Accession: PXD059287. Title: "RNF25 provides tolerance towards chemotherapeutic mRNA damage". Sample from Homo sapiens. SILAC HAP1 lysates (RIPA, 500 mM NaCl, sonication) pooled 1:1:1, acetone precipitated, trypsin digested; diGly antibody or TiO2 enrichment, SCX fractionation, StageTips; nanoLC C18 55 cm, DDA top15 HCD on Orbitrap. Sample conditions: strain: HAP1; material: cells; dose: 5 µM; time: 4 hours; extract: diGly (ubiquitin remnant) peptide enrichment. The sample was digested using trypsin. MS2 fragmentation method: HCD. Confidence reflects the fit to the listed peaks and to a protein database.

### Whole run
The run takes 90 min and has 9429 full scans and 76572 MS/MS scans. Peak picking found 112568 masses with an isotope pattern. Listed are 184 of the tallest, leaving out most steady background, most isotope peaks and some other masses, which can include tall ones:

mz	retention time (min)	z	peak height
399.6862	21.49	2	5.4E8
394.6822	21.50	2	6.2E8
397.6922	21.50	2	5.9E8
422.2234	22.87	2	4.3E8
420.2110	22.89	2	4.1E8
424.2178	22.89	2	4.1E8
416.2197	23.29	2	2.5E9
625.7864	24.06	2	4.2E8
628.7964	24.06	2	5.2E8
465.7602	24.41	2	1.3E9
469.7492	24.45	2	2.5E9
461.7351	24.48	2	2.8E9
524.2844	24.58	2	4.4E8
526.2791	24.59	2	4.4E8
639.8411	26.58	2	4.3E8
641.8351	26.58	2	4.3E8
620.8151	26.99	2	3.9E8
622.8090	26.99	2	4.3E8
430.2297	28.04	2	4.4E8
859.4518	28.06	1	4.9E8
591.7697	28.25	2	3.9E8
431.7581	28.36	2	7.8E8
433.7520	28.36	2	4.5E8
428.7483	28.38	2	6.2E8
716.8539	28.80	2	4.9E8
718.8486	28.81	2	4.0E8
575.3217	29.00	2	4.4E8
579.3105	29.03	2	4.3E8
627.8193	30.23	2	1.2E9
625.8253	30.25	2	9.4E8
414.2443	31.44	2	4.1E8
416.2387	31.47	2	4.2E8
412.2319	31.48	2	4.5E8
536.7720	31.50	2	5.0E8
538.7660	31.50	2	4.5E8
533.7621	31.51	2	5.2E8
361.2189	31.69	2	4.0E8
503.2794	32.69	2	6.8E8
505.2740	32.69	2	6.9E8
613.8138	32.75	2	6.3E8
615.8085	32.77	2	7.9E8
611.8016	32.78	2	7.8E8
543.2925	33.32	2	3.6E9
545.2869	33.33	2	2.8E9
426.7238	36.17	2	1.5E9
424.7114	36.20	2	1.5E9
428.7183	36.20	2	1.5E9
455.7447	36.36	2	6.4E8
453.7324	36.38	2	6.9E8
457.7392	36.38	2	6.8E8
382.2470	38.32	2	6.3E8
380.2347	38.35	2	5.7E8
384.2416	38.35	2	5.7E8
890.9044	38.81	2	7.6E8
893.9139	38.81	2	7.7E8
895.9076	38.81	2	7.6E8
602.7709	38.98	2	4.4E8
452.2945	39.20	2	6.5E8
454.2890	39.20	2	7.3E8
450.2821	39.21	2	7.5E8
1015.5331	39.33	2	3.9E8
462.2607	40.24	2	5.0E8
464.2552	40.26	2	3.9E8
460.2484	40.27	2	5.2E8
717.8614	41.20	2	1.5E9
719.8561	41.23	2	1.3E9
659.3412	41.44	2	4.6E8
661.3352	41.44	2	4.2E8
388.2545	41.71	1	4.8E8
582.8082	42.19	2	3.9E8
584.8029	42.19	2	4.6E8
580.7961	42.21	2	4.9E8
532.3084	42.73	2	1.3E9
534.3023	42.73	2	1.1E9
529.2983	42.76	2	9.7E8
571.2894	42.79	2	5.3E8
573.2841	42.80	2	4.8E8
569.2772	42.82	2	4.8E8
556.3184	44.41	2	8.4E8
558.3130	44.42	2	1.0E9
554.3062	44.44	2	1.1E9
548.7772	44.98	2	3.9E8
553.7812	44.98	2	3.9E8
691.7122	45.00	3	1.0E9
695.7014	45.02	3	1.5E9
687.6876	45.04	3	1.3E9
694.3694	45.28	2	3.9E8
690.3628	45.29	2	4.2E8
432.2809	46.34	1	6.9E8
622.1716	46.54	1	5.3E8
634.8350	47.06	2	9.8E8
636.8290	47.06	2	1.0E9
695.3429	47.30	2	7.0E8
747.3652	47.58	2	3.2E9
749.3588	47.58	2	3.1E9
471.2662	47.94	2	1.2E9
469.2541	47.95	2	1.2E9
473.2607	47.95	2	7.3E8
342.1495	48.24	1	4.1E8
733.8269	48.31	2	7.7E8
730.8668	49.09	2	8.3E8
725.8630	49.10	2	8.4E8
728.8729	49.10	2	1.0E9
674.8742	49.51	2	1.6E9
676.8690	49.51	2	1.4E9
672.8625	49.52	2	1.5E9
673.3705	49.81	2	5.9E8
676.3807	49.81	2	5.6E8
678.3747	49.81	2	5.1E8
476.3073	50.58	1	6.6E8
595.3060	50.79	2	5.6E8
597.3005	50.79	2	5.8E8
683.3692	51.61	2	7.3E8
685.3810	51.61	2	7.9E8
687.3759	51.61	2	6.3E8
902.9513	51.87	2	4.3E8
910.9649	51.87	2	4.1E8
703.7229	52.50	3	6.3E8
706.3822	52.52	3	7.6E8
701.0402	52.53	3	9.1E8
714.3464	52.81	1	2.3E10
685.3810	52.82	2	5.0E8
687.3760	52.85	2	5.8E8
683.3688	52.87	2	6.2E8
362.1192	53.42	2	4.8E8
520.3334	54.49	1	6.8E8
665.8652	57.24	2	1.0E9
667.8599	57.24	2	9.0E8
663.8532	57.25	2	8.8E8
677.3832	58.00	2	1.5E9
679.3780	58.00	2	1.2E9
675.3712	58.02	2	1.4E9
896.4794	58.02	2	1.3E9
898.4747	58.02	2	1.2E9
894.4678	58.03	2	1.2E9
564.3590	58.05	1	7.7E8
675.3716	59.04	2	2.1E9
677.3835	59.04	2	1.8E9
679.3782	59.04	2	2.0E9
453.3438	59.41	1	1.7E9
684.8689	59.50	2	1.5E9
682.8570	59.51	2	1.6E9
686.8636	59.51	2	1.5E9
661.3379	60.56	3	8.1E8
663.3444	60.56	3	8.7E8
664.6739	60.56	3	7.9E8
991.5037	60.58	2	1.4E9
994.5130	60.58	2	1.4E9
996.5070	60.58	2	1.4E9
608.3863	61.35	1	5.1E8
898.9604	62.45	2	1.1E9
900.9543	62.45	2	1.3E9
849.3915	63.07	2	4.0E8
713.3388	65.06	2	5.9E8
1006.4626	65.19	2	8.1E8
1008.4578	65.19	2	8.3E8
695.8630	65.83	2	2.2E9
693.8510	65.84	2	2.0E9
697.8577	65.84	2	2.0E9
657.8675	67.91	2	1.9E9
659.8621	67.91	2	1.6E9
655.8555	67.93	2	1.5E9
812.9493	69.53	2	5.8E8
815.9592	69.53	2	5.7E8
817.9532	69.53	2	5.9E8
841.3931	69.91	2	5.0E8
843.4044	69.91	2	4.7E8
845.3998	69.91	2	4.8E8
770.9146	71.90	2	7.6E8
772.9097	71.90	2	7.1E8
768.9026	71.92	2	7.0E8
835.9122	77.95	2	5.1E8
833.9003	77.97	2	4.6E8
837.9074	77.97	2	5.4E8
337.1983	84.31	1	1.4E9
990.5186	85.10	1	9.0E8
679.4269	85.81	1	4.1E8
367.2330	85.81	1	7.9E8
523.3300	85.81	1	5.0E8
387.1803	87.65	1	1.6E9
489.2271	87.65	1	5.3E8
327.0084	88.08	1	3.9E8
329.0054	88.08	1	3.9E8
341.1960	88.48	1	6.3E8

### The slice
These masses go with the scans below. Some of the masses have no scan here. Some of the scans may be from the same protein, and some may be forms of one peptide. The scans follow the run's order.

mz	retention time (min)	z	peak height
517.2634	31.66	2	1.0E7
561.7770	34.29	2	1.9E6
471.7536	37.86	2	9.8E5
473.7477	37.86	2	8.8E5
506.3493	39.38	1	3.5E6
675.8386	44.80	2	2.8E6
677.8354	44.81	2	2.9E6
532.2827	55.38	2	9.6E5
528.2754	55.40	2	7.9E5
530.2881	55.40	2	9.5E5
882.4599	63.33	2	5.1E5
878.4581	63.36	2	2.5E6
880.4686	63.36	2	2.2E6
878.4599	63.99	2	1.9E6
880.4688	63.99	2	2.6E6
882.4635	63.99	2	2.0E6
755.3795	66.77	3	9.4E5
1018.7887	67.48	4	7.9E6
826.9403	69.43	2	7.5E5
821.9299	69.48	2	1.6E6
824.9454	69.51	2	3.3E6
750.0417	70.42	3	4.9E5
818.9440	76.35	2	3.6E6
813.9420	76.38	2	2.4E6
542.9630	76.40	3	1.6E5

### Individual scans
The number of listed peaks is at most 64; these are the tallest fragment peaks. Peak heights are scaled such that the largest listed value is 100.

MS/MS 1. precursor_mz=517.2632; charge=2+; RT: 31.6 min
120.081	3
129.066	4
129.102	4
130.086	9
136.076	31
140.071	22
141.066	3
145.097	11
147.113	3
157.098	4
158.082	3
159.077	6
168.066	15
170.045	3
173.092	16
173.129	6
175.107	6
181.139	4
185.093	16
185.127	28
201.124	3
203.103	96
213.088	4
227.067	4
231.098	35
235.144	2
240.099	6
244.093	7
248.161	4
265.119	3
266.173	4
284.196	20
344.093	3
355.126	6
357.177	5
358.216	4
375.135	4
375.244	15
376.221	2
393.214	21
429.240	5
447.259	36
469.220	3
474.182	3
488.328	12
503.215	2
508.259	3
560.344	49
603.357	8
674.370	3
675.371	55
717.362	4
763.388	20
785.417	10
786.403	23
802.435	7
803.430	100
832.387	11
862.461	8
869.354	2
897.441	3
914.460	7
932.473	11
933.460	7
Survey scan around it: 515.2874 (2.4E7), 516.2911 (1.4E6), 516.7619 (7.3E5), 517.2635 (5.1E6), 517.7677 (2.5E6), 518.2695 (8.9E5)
Possible peptides:
* TEQDLYVR[Label:13C(6)15N(4)] (99%)
From: Transcription factor COE3 (EBF3, Q9H4W6) (or a close relative)
Matched peaks: 136.076: Imm-Y | 185.127: y1 | 203.103: a2 | 213.088: b2-18 | 231.098: b2 | 244.093: internal QD | 284.196: y2 | 357.177: internal QDL | 376.221: internal LYV | 393.214: y6-18^2 | 447.259: y3 | 474.182: b4 | 508.259: precursor-18^2 | 560.344: y4 | 675.371: y5 | 785.417: y6-18 | 786.403: y6-17 | 803.430: y6 | 914.460: y7-18 | 932.473: y7

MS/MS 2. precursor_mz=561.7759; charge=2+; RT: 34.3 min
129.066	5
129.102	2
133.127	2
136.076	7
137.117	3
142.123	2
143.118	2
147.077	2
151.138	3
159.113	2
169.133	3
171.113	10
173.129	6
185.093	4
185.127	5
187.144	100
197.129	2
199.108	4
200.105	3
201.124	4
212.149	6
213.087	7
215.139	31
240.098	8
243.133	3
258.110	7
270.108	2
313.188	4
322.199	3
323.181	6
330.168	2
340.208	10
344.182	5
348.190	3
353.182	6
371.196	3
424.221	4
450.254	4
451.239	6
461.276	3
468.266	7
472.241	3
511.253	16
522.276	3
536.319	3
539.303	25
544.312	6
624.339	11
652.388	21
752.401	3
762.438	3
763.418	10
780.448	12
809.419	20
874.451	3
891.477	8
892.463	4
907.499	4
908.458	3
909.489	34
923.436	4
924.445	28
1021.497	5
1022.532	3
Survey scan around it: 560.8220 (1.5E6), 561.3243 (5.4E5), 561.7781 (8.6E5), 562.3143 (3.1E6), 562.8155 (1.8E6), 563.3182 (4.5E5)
Possible peptides:
* TPDGQYIYR[Label:13C(6)15N(4)] (99%)
From: Chromosome transmission fidelity protein 18 homolog (CHTF18, Q8WVB6)
Matched peaks: 136.076: Imm-Y | 171.113: a2 | 185.127: y1 | 199.108: b2 | 270.108: internal PDG | 348.190: y2 | 461.276: y3 | 511.253: y8^2 | 624.339: y4 | 752.401: y5 | 809.419: y6 | 924.445: y7 | 1021.497: y8

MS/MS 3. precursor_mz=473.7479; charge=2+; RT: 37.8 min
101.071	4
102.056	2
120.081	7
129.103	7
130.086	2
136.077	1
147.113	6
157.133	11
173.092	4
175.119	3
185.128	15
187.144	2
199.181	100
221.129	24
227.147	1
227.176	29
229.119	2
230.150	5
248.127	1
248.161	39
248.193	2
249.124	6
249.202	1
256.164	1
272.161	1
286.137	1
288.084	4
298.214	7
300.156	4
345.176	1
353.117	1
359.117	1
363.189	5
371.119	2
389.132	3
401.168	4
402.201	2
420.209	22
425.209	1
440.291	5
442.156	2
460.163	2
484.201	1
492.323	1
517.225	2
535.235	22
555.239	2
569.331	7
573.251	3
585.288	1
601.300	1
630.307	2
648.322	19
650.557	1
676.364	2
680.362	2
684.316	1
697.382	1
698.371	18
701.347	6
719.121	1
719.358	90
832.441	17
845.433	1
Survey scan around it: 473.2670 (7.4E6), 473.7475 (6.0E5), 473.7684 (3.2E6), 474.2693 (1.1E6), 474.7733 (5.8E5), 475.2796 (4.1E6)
Possible peptides:
* TFEEALAR[Label:13C(6)15N(4)] (90%)
From: Chromosome transmission fidelity protein 18 homolog (CHTF18, Q8WVB6)
Matched peaks: 102.056: Imm-E | 120.081: Imm-F | 185.128: y1 | 221.129: a2 | 249.124: b2 | 256.164: y2 | 440.291: y4 | 569.331: y5 | 680.362: y6-18 | 698.371: y6 | 845.433: y7

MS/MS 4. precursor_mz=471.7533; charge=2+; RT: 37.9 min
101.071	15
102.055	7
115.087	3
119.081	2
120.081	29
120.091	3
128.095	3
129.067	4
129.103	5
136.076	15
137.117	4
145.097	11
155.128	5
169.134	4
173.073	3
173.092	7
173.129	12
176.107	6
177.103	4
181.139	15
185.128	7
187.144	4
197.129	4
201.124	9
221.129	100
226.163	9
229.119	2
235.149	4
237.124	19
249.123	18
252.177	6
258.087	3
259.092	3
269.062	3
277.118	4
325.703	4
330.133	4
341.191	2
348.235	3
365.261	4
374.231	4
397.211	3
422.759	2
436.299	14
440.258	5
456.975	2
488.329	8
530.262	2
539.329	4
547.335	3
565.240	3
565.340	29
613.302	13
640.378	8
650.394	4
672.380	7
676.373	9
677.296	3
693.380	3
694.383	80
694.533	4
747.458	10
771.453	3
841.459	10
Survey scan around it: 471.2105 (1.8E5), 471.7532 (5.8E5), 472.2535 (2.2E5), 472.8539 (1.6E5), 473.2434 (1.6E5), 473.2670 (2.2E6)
Relative to scan 3, this peptide measures about 3.99 Da lighter. Recurring here: scan 3's b2. Shifted by that mass: scan 3's y1 to 181.139, y2 to 252.177, y4 to 436.299, y5 to 565.340, y6 to 694.383.
Possible peptides:
* TFEEALAR[Label:13C(6)] (99%)
From: Chromosome transmission fidelity protein 18 homolog (CHTF18, Q8WVB6)
Matched peaks: 102.055: Imm-E | 120.081: Imm-F | 181.139: y1 | 185.128: internal AL | 221.129: a2 | 235.149: y2-17 | 249.123: b2 | 252.177: y2 | 259.092: internal EE | 277.118: internal FE | 348.235: y3-17 | 365.261: y3 | 436.299: y4 | 547.335: y5-18 | 565.340: y5 | 676.373: y6-18 | 694.383: y6 | 841.459: y7

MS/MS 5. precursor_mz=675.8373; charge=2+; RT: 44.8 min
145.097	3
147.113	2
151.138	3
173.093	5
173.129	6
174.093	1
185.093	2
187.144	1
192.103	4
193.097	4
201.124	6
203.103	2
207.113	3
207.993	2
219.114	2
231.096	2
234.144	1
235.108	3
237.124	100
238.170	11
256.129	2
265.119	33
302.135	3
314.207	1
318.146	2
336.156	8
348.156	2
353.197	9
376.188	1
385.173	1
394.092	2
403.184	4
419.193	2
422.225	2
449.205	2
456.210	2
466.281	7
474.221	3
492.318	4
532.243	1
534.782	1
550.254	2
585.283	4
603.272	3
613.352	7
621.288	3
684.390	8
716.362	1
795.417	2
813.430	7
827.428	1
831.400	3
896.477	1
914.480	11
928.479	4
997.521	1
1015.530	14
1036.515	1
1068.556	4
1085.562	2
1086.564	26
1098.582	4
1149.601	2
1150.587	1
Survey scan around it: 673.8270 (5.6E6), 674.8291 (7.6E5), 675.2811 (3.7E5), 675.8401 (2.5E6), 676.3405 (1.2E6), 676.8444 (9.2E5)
Possible peptides:
* TYATTEAFIDSK[Label:2H(4)] (99%)
From: Synapsin-3 (SYN3, O14994)
Matched peaks: 145.097: internal AT-28 | 151.138: y1 | 173.093: internal AT | 185.093: internal TT-18 | 203.103: internal TT | 207.113: internal YA-28 | 219.114: internal AF | 231.096: internal TE | 235.108: internal YA | 237.124: a2 | 238.170: y2 | 265.119: b2 | 302.135: internal TEA | 318.146: b3-18 | 336.156: b3 | 348.156: internal EAF | 353.197: y3 | 376.188: internal FID | 403.184: internal ATTE | 419.193: b4-18 | 449.205: internal TEAF | 466.281: y4 | 534.782: y10-18^2 | 613.352: y5 | 684.390: y6 | 795.417: y7-18 | 813.430: y7 | 914.480: y8 | 997.521: y9-18 | 1015.530: y9 | 1068.556: y10-18 | 1086.564: y10

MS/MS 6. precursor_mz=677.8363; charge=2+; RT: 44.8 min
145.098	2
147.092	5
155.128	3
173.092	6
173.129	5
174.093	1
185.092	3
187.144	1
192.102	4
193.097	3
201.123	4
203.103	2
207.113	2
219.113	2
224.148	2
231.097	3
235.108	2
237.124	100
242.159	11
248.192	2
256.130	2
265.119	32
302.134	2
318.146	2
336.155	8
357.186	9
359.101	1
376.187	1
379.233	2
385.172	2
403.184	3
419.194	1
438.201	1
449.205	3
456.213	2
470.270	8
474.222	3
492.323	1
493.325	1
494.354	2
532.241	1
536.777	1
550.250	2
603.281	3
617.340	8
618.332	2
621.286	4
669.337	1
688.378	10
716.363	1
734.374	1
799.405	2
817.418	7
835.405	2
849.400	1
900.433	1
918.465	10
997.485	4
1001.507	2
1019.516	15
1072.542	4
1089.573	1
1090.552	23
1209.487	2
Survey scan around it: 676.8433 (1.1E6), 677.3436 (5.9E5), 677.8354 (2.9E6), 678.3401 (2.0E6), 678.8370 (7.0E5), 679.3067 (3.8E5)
Against scan 5, this peptide measures about 4.00 Da heavier. Recurring here: scan 5's b2 and b3. Shifted by that mass: scan 5's y3 to 357.186, y4 to 470.270, y5 to 617.340, y6 to 688.378, y7 to 817.418.
Possible peptides:
* TYATTEAFIDSK[Label:13C(6)15N(2)] (99%)
From: Synapsin-3 (SYN3, O14994)
Matched peaks: 145.098: internal AT-28 | 155.128: y1 | 173.092: internal AT | 185.092: internal TT-18 | 203.103: internal TT | 207.113: internal YA-28 | 219.113: internal AF | 224.148: y2-18 | 231.097: internal TE | 235.108: internal YA | 237.124: a2 | 242.159: y2 | 265.119: b2 | 302.134: internal TEA | 318.146: b3-18 | 336.155: b3 | 357.186: y3 | 376.187: internal FID | 403.184: internal ATTE | 419.194: b4-18 | 449.205: internal TEAF | 470.270: y4 | 536.777: y10-18^2 | 617.340: y5 | 688.378: y6 | 799.405: y7-18 | 817.418: y7 | 918.465: y8 | 1001.507: y9-18 | 1019.516: y9 | 1072.542: y10-18 | 1090.552: y10

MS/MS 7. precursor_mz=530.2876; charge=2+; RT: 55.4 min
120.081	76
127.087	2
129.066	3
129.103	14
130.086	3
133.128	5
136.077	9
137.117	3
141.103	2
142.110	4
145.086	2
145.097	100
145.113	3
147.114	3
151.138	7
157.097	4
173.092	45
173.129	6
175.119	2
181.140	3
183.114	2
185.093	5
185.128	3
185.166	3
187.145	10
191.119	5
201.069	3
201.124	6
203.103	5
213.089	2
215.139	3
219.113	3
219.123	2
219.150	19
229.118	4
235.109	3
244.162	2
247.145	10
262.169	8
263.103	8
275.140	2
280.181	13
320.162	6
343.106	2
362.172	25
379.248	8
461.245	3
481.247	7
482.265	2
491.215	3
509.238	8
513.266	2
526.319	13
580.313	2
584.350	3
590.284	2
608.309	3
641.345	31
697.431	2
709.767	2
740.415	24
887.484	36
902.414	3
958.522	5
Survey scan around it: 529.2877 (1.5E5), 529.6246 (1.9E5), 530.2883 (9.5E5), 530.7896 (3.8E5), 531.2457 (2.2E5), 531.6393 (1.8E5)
Possible peptides:
* TAFVDFVEK[Label:2H(4)] (99%)
From: Transcription factor COE3 (EBF3, Q9H4W6)
Matched peaks: 120.081: Imm-F | 133.128: y1-18 | 145.097: a2 | 151.138: y1 | 173.092: b2 | 191.119: internal AF-28 | 201.124: internal VE-28 | 219.113: internal AF | 219.150: internal FV-28 | 229.118: internal VE | 235.109: internal DF-28 | 247.145: internal FV | 262.169: y2-18 | 263.103: internal DF | 280.181: y2 | 320.162: b3 | 362.172: internal FVD | 379.248: y3 | 491.215: internal DFVE | 509.238: internal FVDF | 526.319: y4 | 641.345: y5 | 740.415: y6 | 887.484: y7 | 958.522: y8

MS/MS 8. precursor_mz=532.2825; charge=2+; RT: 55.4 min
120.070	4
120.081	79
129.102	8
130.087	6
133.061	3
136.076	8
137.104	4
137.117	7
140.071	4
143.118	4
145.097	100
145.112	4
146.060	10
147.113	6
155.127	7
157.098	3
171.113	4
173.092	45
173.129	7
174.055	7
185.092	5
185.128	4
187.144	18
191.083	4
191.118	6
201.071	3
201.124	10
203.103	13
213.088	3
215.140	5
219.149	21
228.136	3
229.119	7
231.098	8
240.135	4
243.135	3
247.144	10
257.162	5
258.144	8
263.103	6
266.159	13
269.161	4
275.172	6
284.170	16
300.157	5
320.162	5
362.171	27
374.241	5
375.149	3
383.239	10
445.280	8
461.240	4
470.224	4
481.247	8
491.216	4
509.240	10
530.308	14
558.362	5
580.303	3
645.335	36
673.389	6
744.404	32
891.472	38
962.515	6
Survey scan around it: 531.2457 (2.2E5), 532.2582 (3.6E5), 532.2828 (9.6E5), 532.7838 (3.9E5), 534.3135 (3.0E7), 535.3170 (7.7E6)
Against scan 7, this peptide measures about 3.99 Da heavier. The peaks in common include that scan's b2 and b3. Shifted by that mass: that scan's y1 to 155.127, y2 to 284.170, y3 to 383.239, y4 to 530.308, y5 to 645.335.
Possible peptides:
* TAFVDFVEK[Label:13C(6)15N(2)] (99%)
From: Transcription factor COE3 (EBF3, Q9H4W6)
Matched peaks: 120.081: Imm-F | 137.117: y1-18 | 145.097: a2 | 155.127: y1 | 173.092: b2 | 201.124: internal VE-28 | 219.149: internal FV-28 | 229.119: internal VE | 247.144: internal FV | 263.103: internal DF | 266.159: y2-18 | 284.170: y2 | 320.162: b3 | 362.171: internal FVD | 383.239: y3 | 461.240: internal VDFV | 491.216: internal DFVE | 509.240: internal FVDF | 530.308: y4 | 645.335: y5 | 744.404: y6 | 891.472: y7 | 962.515: y8

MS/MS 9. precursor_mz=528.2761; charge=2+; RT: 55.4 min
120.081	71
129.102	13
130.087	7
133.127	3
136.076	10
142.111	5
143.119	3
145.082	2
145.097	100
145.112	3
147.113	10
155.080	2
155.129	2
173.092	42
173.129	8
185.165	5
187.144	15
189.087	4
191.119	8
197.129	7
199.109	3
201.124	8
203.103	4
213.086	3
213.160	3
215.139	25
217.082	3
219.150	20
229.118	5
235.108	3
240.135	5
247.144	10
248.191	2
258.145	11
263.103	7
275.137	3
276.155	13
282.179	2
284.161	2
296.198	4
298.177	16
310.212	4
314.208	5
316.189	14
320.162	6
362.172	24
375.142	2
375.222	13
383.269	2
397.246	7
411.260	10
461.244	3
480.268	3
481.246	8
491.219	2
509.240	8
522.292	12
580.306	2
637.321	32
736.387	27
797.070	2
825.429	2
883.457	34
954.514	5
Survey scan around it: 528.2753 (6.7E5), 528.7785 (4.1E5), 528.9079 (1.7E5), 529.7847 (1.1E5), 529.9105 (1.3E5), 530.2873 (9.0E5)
Against scan 7, this peptide measures about 4.02 Da lighter. Shared peaks include scan 7's b2 and b3. Moved by the same mass: that scan's y1 to 147.113, y2 to 276.155, y3 to 375.222, y4 to 522.292, y5 to 637.321.
Possible peptides:
* TAFVDFVEK (99%)
From: Transcription factor COE3 (EBF3, Q9H4W6)
Matched peaks: 120.081: Imm-F | 129.102: y1-18 | 130.087: y1-17 | 145.097: a2 | 147.113: y1 | 155.080: b2-18 | 173.092: b2 | 201.124: internal VE-28 | 219.150: internal FV-28 | 229.118: internal VE | 235.108: internal DF-28 | 247.144: internal FV | 258.145: y2-18 | 263.103: internal DF | 276.155: y2 | 320.162: b3 | 362.172: internal FVD | 375.222: y3 | 509.240: internal FVDF | 522.292: y4 | 637.321: y5 | 736.387: y6 | 883.457: y7

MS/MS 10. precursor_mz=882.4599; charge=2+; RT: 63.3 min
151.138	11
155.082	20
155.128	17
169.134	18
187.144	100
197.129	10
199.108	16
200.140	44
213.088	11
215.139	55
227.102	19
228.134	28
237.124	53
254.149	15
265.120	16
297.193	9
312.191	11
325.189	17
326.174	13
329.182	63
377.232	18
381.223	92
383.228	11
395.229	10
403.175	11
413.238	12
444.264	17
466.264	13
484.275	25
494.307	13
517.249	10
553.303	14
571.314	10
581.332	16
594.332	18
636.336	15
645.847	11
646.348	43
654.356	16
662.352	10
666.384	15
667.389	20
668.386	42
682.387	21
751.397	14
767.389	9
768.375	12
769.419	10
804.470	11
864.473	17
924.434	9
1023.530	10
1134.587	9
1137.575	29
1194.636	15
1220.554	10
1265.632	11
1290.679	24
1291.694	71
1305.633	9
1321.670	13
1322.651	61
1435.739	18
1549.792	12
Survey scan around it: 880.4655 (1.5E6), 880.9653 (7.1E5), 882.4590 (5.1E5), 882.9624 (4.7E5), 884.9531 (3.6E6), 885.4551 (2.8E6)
Possible peptides:
* TLNLGQNC[+125.0477]ITSLPEK[+8.0142] (90%)
From: Volume-regulated anion channel subunit LRRC8D (LRRC8D, Q7L1W4)
Matched peaks: 155.128: y1 | 187.144: a2 | 197.129: b2-18 | 215.139: b2 | 329.182: b3 | 381.223: y3 | 494.307: y4 | 682.387: y6 | 1023.530: y8 | 1137.575: y9 | 1265.632: y10 | 1305.633: y11-17 | 1322.651: y11 | 1435.739: y12 | 1549.792: y13

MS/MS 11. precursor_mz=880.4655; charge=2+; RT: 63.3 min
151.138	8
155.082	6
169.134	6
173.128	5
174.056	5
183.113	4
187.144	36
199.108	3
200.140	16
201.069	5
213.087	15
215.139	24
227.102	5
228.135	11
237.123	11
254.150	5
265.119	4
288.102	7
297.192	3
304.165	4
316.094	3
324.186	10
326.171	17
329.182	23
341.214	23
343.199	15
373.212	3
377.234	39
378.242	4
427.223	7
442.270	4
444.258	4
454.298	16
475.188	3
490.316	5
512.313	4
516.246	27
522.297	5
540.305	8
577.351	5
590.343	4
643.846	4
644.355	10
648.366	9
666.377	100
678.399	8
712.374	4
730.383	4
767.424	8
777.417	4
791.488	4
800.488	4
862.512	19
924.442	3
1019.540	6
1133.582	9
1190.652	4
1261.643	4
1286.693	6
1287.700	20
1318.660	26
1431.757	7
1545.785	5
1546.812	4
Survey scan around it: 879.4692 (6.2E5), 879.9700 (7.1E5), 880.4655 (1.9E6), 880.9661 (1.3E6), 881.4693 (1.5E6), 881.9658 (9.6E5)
Relative to scan 10, the neutral mass is about 3.99 Da lighter. Recurring here: scan 10's b2 and b3. Shifted by that mass: that scan's y1 to 151.138, y3 to 377.234, y4 to 490.316, y6 to 678.399, y8 to 1019.540.
Possible peptides:
* TLNLGQNC[+125.0477]ITSLPEK[+4.0251] (90%)
From: Volume-regulated anion channel subunit LRRC8D (LRRC8D, Q7L1W4)
Matched peaks: 151.138: y1 | 187.144: a2 | 215.139: b2 | 329.182: b3 | 377.234: y3 | 427.223: internal SLPE | 442.270: b4 | 490.316: y4 | 577.351: y5 | 678.399: y6 | 791.488: y7 | 1019.540: y8 | 1133.582: y9 | 1261.643: y10 | 1318.660: y11 | 1431.757: y12 | 1545.785: y13

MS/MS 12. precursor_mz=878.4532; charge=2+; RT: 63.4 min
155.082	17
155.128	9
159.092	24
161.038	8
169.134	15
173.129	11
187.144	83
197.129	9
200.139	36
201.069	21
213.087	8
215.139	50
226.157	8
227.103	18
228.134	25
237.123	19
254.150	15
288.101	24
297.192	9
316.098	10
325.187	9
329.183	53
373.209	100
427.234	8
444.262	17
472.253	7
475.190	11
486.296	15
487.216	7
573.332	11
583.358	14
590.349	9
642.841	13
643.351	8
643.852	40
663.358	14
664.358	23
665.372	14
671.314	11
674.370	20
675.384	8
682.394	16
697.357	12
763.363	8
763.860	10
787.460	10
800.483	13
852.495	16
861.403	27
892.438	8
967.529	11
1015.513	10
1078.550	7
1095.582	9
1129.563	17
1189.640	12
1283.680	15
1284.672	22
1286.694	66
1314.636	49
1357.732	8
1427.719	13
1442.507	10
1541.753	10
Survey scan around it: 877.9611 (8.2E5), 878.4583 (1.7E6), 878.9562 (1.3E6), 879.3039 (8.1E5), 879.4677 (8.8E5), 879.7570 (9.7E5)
Against scan 11, the neutral mass is about 4.02 Da lighter. The peaks in common include that scan's b2 and b3. Shifted by that mass: scan 11's y3 to 373.209, y4 to 486.296, y5 to 573.332, y6 to 674.370, y7 to 787.460.
Possible peptides:
* TLNLGQNC[+125.0477]ITSLPEK (90%)
From: Volume-regulated anion channel subunit LRRC8D (LRRC8D, Q7L1W4)
Matched peaks: 187.144: a2 | 197.129: b2-18 | 215.139: b2 | 329.183: b3 | 373.209: y3 | 486.296: y4 | 573.332: y5 | 674.370: y6 | 787.460: y7 | 1015.513: y8 | 1129.563: y9 | 1314.636: y11 | 1427.719: y12 | 1541.753: y13

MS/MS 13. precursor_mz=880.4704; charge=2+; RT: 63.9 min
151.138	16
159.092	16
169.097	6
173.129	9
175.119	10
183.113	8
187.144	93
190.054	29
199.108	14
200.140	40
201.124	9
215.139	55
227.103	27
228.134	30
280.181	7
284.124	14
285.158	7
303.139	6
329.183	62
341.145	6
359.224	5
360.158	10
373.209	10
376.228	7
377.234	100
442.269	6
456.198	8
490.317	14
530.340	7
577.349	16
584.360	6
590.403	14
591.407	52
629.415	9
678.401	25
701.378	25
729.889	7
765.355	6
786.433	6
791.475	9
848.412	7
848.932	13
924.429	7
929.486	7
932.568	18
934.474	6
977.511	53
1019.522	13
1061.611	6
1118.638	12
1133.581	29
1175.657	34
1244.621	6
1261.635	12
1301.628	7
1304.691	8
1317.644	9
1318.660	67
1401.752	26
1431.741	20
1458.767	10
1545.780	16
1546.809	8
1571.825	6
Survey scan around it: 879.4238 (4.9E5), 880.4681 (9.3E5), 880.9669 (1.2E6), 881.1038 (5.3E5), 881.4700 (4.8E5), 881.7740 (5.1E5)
Same precursor as scan 11. Recurring here: that scan's y5, y6, y7, y9, y10, y11, y12 and y13.
Possible peptides:
* TLNLGQNC[+125.0477]ITSLPEK[+4.0251] (90%)
From: Volume-regulated anion channel subunit LRRC8D (LRRC8D, Q7L1W4)
Matched peaks: 151.138: y1 | 173.129: internal SL-28 | 183.113: internal SL-18 | 187.144: a2 | 199.108: internal PE-28 | 200.140: internal LN-28 | 201.124: internal SL | 215.139: b2 | 227.103: internal PE | 228.134: internal LN | 280.181: y2 | 285.158: internal NLG | 329.183: b3 | 359.224: y3-18 | 377.234: y3 | 442.269: b4 | 490.317: y4 | 577.349: y5 | 678.401: y6 | 791.475: y7 | 1133.581: y9 | 1244.621: y10-17 | 1261.635: y10 | 1301.628: y11-17 | 1318.660: y11 | 1431.741: y12 | 1545.780: y13

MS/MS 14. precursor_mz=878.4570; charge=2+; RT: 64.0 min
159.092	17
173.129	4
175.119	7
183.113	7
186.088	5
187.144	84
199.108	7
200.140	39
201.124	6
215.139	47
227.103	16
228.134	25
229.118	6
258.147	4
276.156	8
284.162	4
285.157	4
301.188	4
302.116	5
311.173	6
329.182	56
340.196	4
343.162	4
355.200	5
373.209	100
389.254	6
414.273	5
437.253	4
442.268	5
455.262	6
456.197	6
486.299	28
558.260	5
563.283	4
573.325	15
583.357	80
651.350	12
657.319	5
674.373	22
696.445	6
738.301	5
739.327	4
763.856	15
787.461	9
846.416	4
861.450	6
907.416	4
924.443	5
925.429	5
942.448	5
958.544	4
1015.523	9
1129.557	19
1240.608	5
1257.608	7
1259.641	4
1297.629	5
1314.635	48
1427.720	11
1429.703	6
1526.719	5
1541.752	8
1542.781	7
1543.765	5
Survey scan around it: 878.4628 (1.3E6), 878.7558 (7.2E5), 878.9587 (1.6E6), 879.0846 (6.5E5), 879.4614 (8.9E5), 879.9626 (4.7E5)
Same precursor as scan 12. Recurring here: that scan's y5, y6, y7, y8, y9, y11, y12 and y13.
Possible peptides:
* TLNLGQNC[+125.0477]ITSLPEK (90%)
From: Volume-regulated anion channel subunit LRRC8D (LRRC8D, Q7L1W4)
Matched peaks: 173.129: internal SL-28 | 183.113: internal SL-18 | 186.088: internal GQ | 187.144: a2 | 199.108: internal PE-28 | 200.140: internal LN-28 | 201.124: internal SL | 215.139: b2 | 227.103: internal PE | 228.134: internal LN | 258.147: y2-18 | 276.156: y2 | 285.157: internal NLG | 301.188: a3 | 311.173: b3-18 | 329.182: b3 | 355.200: y3-18 | 373.209: y3 | 414.273: a4 | 442.268: b4 | 486.299: y4 | 573.325: y5 | 674.373: y6 | 787.461: y7 | 1015.523: y8 | 1129.557: y9 | 1257.608: y10 | 1314.635: y11 | 1427.720: y12 | 1541.752: y13

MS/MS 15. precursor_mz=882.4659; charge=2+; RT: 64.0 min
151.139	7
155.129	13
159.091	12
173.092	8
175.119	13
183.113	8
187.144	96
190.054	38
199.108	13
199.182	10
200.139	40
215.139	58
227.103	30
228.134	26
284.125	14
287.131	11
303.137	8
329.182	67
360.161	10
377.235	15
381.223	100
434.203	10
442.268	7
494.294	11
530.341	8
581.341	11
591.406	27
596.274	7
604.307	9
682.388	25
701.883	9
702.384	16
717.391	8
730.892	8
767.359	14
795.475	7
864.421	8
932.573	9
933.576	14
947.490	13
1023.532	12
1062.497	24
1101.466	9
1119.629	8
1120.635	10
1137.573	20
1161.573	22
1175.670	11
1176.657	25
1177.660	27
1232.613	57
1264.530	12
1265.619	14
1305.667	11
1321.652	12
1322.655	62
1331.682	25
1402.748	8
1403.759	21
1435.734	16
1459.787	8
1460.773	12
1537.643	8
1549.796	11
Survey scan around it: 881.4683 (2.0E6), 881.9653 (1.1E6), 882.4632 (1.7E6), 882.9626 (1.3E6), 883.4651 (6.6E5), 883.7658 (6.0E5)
Same precursor as scan 10. The peaks in common include scan 10's y3, y6, y8, y9, y10, y11, y12 and y13.
Possible peptides:
* TLNLGQNC[+125.0477]ITSLPEK[+8.0142] (90%)
From: Volume-regulated anion channel subunit LRRC8D (LRRC8D, Q7L1W4)
Matched peaks: 155.129: y1 | 187.144: a2 | 199.108: internal PE-28 | 200.139: internal LN-28 | 215.139: b2 | 227.103: internal PE | 228.134: internal LN | 329.182: b3 | 381.223: y3 | 442.268: b4 | 581.341: y5 | 682.388: y6 | 795.475: y7 | 1023.532: y8 | 1137.573: y9 | 1265.619: y10 | 1322.655: y11 | 1435.734: y12 | 1549.796: y13

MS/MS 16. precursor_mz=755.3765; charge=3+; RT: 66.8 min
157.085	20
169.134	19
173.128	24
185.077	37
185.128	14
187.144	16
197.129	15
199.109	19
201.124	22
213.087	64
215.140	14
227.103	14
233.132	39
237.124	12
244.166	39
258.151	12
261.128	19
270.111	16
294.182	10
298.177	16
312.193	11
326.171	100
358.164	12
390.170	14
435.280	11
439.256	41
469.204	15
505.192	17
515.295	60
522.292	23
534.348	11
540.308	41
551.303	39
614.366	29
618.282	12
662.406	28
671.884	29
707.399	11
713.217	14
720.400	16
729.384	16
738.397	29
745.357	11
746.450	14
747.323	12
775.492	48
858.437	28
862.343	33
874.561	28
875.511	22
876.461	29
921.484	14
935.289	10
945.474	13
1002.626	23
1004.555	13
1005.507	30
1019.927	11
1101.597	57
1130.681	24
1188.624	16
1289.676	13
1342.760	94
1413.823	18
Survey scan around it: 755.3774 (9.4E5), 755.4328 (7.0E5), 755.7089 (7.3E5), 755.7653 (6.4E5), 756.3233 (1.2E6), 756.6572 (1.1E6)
Possible peptides:
* M[Oxidation]LEDLEDLTSPEEFK[GG]LPK (95%)
From: Suppressor of fused homolog (SUFU, Q9UMX1)
Matched peaks: 197.129: b2-64 | 233.132: a2 | 244.166: y2 | 261.128: b2 | 326.171: b3-64 | 358.164: internal LED | 390.170: b3 | 505.192: b4 | 551.303: y8^2 | 618.282: b5 | 745.357: internal PEEFK[GG] | 746.450: y5 | 747.323: b6 | 858.437: internal PEEFK[GG]L | 862.343: b7 | 875.511: y6 | 1004.555: y7 | 1101.597: y8 | 1188.624: y9 | 1289.676: y10

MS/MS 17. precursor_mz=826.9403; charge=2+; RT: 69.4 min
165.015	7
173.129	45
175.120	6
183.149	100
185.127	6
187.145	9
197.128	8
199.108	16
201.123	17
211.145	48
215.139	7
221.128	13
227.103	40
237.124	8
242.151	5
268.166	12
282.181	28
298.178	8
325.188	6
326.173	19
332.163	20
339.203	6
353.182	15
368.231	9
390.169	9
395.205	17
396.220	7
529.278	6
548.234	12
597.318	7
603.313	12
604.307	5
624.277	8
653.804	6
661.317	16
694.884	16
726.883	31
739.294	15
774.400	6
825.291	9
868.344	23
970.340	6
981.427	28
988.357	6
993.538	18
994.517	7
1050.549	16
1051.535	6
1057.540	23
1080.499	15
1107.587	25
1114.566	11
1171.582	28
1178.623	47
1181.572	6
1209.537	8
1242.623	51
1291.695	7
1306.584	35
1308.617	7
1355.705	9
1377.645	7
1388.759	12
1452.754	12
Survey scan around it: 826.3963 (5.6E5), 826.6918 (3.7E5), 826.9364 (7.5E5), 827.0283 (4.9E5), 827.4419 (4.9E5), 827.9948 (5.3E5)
Possible peptides:
* TVPIAGGPWLITDM[Oxidation]R[Label:13C(6)15N(4)] (99%)
From: Suppressor of fused homolog (SUFU, Q9UMX1)
Matched peaks: 173.129: a2 | 185.127: y1 | 201.123: b2 | 242.151: internal IAG | 268.166: y2-64 | 282.181: internal PIA | 298.178: b3 | 332.163: y2 | 339.203: internal PIAG | 529.278: y8^2 | 548.234: y4 | 661.317: y5 | 694.884: y13-64^2 | 726.883: y13^2 | 774.400: y6 | 993.538: y8-64 | 1057.540: y8 | 1107.587: y10-64 | 1114.566: y9 | 1171.582: y10 | 1178.623: y11-64 | 1242.623: y11 | 1355.705: y12 | 1388.759: y13-64 | 1452.754: y13

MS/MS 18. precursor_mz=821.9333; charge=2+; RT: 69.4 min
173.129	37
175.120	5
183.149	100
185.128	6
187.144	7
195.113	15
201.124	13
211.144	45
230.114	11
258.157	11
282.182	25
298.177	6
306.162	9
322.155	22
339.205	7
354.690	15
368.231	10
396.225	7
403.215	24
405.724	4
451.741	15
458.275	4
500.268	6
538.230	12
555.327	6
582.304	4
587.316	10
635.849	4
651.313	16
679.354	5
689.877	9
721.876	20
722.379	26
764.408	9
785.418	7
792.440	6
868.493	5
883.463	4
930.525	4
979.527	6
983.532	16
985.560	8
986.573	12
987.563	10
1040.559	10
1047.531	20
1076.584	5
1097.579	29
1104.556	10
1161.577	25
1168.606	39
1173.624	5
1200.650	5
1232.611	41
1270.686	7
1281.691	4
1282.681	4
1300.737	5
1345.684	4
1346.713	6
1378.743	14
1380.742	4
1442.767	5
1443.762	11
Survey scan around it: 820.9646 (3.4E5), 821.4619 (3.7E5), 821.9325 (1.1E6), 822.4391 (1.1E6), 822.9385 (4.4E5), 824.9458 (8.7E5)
Against scan 17, this peptide measures about 10.01 Da lighter. The peaks in common include scan 17's b2 and b3. Moved by the same mass: scan 17's y1 to 175.120, y2 to 322.155, y4 to 538.230, y5 to 651.313, y8 to 1047.531.
Possible peptides:
* TVPIAGGPWLITDM[Oxidation]R (99%)
From: Suppressor of fused homolog (SUFU, Q9UMX1)
Matched peaks: 173.129: a2 | 175.120: y1 | 201.124: b2 | 258.157: y2-64 | 282.182: internal PIA | 298.177: b3 | 322.155: y2 | 339.205: internal PIAG | 396.225: internal PIAGG | 538.230: y4 | 587.316: y5-64 | 651.313: y5 | 689.877: y13-64^2 | 721.876: y13^2 | 722.379: y13^2+i | 983.532: y8-64 | 1040.559: y9-64 | 1047.531: y8 | 1097.579: y10-64 | 1104.556: y9 | 1161.577: y10 | 1168.606: y11-64 | 1232.611: y11 | 1281.691: y12-64 | 1378.743: y13-64

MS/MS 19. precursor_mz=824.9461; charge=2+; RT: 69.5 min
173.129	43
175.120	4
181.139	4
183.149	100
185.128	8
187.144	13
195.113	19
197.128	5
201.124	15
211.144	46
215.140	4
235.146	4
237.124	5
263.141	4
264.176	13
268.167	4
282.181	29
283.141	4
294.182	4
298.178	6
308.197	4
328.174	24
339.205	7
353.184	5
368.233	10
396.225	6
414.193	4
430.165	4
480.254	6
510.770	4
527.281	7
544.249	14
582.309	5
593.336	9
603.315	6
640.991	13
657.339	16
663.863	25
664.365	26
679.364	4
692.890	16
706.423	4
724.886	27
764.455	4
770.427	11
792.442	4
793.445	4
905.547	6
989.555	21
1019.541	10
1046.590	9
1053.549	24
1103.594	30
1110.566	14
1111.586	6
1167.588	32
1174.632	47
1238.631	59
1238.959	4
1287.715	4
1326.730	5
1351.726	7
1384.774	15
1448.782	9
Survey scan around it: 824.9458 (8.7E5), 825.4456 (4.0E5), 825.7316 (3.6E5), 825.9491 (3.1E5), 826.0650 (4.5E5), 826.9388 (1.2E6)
Against scan 18, this peptide measures about 6.03 Da heavier. Shared peaks include scan 18's b2 and b3. Shifted by that mass: scan 18's y1 to 181.139, y2 to 328.174, y4 to 544.249, y5 to 657.339, y8 to 1053.549.
Possible peptides:
* TVPIAGGPWLITDM[Oxidation]R[Label:13C(6)] (99%)
From: Suppressor of fused homolog (SUFU, Q9UMX1)
Matched peaks: 173.129: a2 | 181.139: y1 | 201.124: b2 | 264.176: y2-64 | 282.181: internal PIA | 283.141: internal AGGP | 298.178: b3 | 328.174: y2 | 339.205: internal PIAG | 396.225: internal PIAGG | 480.254: y4-64 | 527.281: y8^2 | 544.249: y4 | 593.336: y5-64 | 657.339: y5 | 692.890: y13-64^2 | 706.423: y6-64 | 724.886: y13^2 | 770.427: y6 | 989.555: y8-64 | 1053.549: y8 | 1103.594: y10-64 | 1110.566: y9 | 1167.588: y10 | 1174.632: y11-64 | 1238.631: y11 | 1287.715: y12-64 | 1351.726: y12 | 1384.774: y13-64 | 1448.782: y13

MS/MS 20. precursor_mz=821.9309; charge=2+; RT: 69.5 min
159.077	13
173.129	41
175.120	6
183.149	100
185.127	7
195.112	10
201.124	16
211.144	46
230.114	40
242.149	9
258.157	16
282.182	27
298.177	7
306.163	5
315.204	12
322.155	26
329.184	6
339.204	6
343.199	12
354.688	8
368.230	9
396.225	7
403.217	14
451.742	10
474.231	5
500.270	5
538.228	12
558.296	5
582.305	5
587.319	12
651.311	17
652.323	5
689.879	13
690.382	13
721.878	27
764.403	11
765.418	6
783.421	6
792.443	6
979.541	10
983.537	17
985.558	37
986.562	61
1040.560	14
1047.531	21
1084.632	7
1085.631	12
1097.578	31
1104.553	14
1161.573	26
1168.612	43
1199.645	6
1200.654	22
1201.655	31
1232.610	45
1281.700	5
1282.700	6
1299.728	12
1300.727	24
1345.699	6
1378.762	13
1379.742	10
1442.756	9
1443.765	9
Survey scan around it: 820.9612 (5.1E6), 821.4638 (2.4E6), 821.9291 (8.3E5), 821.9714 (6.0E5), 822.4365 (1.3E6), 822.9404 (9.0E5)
Same precursor as scan 18 and at about the same time. Shared peaks include that scan's y2, y4, y5, y8, y9, y10, y11 and y13^2.
Possible peptides:
* TVPIAGGPWLITDM[Oxidation]R (99%)
From: Suppressor of fused homolog (SUFU, Q9UMX1)
Matched peaks: 173.129: a2 | 175.120: y1 | 201.124: b2 | 242.149: internal IAG | 258.157: y2-64 | 282.182: internal PIA | 298.177: b3 | 322.155: y2 | 339.204: internal PIAG | 396.225: internal PIAGG | 474.231: y4-64 | 538.228: y4 | 587.319: y5-64 | 651.311: y5 | 689.879: y13-64^2 | 690.382: y13-64^2+i | 721.878: y13^2 | 764.403: y6 | 983.537: y8-64 | 1040.560: y9-64 | 1047.531: y8 | 1097.578: y10-64 | 1104.553: y9 | 1161.573: y10 | 1168.612: y11-64 | 1232.610: y11 | 1281.700: y12-64 | 1282.700: y12-64+i | 1345.699: y12 | 1442.756: y13 | 1443.765: y13+i

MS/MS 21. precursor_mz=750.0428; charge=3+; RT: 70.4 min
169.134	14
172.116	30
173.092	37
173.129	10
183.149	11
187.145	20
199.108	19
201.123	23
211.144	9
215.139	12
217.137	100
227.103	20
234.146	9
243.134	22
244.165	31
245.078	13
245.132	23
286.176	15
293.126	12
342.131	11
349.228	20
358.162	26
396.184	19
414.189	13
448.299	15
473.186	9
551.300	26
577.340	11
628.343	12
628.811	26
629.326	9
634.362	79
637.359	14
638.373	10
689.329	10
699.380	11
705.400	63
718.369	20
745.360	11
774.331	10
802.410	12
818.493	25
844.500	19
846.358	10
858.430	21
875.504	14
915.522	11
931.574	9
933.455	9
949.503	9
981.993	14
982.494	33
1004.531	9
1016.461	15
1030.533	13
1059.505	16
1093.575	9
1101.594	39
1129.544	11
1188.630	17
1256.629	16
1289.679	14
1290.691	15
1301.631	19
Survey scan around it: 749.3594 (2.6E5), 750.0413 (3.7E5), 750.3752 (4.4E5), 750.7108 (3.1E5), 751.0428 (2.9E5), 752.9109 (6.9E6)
Compared with scan 16, this peptide measures about 16.00 Da lighter. The peaks in common include that scan's y2, y6, y8, y8^2, y9 and y10. Shifted by that mass: scan 16's b2 to 245.132, b7 to 846.358.
Possible peptides:
* MLEDLEDLTSPEEFK[GG]LPK (60%)
* MLEDLEDLTSPEEFKLPK[GG] (30%)
From: Suppressor of fused homolog (SUFU, Q9UMX1)
Matched peaks for the leading candidate: 217.137: a2 | 244.165: y2 | 245.132: b2 | 358.162: internal LED | 473.186: internal DLED | 551.300: y8^2 | 846.358: b7 | 875.504: y6 | 1004.531: y7 | 1101.594: y8 | 1188.630: y9 | 1289.679: y10 | 1290.691: y10+i

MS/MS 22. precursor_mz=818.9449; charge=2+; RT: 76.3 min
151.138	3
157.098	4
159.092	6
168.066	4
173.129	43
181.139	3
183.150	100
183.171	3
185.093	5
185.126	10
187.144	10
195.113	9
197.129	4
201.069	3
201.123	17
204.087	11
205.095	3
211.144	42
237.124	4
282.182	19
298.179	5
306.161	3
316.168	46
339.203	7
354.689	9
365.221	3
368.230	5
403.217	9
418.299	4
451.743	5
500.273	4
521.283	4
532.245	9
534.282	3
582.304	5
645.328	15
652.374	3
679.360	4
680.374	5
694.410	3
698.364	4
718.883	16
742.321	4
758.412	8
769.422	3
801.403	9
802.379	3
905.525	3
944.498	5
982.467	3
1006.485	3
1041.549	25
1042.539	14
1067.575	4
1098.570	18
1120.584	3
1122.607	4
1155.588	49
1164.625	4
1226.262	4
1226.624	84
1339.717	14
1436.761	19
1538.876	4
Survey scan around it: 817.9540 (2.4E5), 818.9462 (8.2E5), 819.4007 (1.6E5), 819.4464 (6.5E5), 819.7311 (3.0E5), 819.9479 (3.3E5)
Against scan 17, the neutral mass is about 15.99 Da lighter. The peaks in common include scan 17's b2, b3 and y1. Shifted by that mass: scan 17's y2 to 316.168, y4 to 532.245, y5 to 645.328, y6 to 758.412, y8 to 1041.549.
Possible peptides:
* TVPIAGGPWLITDMR[Label:13C(6)15N(4)] (99%)
From: Suppressor of fused homolog (SUFU, Q9UMX1)
Matched peaks: 159.092: Imm-W | 173.129: a2 | 183.150: internal PI-28 | 185.126: y1 | 197.129: internal VP | 201.123: b2 | 211.144: internal PI | 282.182: internal PIA | 298.179: b3 | 316.168: y2 | 339.203: internal PIAG | 521.283: y8^2 | 532.245: y4 | 645.328: y5 | 718.883: y13^2 | 758.412: y6 | 944.498: y7 | 1041.549: y8 | 1098.570: y9 | 1155.588: y10 | 1226.624: y11 | 1339.717: y12 | 1436.761: y13

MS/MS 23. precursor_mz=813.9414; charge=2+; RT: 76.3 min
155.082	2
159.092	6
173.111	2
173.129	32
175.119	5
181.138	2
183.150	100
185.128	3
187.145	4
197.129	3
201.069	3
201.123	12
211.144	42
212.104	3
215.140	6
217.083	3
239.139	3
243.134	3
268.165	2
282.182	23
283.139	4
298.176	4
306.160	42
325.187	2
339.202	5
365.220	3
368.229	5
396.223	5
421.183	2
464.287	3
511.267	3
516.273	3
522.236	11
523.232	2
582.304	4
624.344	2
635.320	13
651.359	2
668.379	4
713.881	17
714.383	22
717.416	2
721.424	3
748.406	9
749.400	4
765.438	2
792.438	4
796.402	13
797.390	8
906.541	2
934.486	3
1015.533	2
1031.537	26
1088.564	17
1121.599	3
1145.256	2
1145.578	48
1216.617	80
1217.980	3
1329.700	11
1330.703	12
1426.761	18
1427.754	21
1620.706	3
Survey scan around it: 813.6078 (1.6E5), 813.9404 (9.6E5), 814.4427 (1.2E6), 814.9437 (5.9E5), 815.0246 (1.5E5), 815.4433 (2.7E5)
Relative to scan 22, this peptide measures about 10.01 Da lighter. The peaks in common include scan 22's b2 and b3. Shifted by that mass: that scan's y1 to 175.119, y2 to 306.160, y4 to 522.236, y5 to 635.320, y6 to 748.406.
Possible peptides:
* TVPIAGGPWLITDMR (99%)
From: Suppressor of fused homolog (SUFU, Q9UMX1)
Matched peaks: 155.082: internal GP | 159.092: Imm-W | 173.129: a2 | 175.119: y1 | 183.150: internal PI-28 | 185.128: internal IA | 187.145: internal IT-28 | 197.129: internal VP | 201.123: b2 | 211.144: internal PI | 212.104: internal GGP | 215.140: internal IT | 217.083: internal TD | 282.182: internal PIA | 283.139: internal AGGP | 298.176: b3 | 306.160: y2 | 339.202: internal PIAG | 396.223: internal PIAGG | 421.183: y3 | 464.287: b5-18 | 516.273: y8^2 | 522.236: y4 | 635.320: y5 | 713.881: y13^2 | 714.383: y13^2+i | 748.406: y6 | 934.486: y7 | 1031.537: y8 | 1088.564: y9 | 1145.578: y10 | 1216.617: y11 | 1329.700: y12 | 1330.703: y12+i | 1426.761: y13 | 1427.754: y13+i

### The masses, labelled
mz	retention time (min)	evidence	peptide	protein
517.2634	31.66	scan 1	TEQDLYVR[Label:13C(6)15N(4)]	EBF3 (or a close relative)
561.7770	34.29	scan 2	TPDGQYIYR[Label:13C(6)15N(4)]	CHTF18
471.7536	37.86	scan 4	TFEEALAR[Label:13C(6)]	CHTF18
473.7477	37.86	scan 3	TFEEALAR[Label:13C(6)15N(4)]	CHTF18
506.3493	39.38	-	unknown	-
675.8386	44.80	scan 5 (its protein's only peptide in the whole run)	TYATTEAFIDSK[Label:2H(4)]	SYN3 (rests on one peptide)
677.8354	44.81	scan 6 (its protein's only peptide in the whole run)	TYATTEAFIDSK[Label:13C(6)15N(2)]	SYN3 (rests on one peptide)
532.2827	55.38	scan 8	TAFVDFVEK[Label:13C(6)15N(2)]	EBF3
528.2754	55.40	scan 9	TAFVDFVEK	EBF3
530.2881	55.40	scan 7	TAFVDFVEK[Label:2H(4)]	EBF3
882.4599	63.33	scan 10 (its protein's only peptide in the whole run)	TLNLGQNC[+125.0477]ITSLPEK[+8.0142]	LRRC8D (rests on one peptide)
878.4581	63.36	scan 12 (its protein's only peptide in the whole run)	TLNLGQNC[+125.0477]ITSLPEK	LRRC8D (rests on one peptide)
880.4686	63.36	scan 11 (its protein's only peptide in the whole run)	TLNLGQNC[+125.0477]ITSLPEK[+4.0251]	LRRC8D (rests on one peptide)
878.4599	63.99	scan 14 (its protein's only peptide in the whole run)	TLNLGQNC[+125.0477]ITSLPEK	LRRC8D (rests on one peptide)
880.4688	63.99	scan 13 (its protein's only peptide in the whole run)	TLNLGQNC[+125.0477]ITSLPEK[+4.0251]	LRRC8D (rests on one peptide)
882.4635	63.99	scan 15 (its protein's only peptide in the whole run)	TLNLGQNC[+125.0477]ITSLPEK[+8.0142]	LRRC8D (rests on one peptide)
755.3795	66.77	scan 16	M[Oxidation]LEDLEDLTSPEEFK[GG]LPK	SUFU
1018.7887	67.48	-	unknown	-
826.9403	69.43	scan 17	TVPIAGGPWLITDM[Oxidation]R[Label:13C(6)15N(4)]	SUFU
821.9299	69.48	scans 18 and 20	TVPIAGGPWLITDM[Oxidation]R	SUFU
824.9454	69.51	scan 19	TVPIAGGPWLITDM[Oxidation]R[Label:13C(6)]	SUFU
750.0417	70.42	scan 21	MLEDLEDLTSPEEFK[GG]LPK (site uncertain)	SUFU
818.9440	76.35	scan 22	TVPIAGGPWLITDMR[Label:13C(6)15N(4)]	SUFU
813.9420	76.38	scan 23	TVPIAGGPWLITDMR	SUFU
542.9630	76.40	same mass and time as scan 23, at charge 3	TVPIAGGPWLITDMR	SUFU

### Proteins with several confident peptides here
- Scans 1, 7, 8 and 9: 2 peptides of Transcription factor COE3 (EBF3, Q9H4W6). These scans cover residues 87-95 and 122-129 of its 596 residues. 1 of the peptides could also come from a close relative.
- Scans 2, 3 and 4: 2 peptides of Chromosome transmission fidelity protein 18 homolog (CHTF18, Q8WVB6). These scans cover residues 51-58 and 808-816 of its 975 residues.
- Scans 16, 17, 18, 19, 20, 21, 22 and 23: 2 peptides of Suppressor of fused homolog (SUFU, Q9UMX1). These scans cover residues 225-239 and 443-460 of its 484 residues.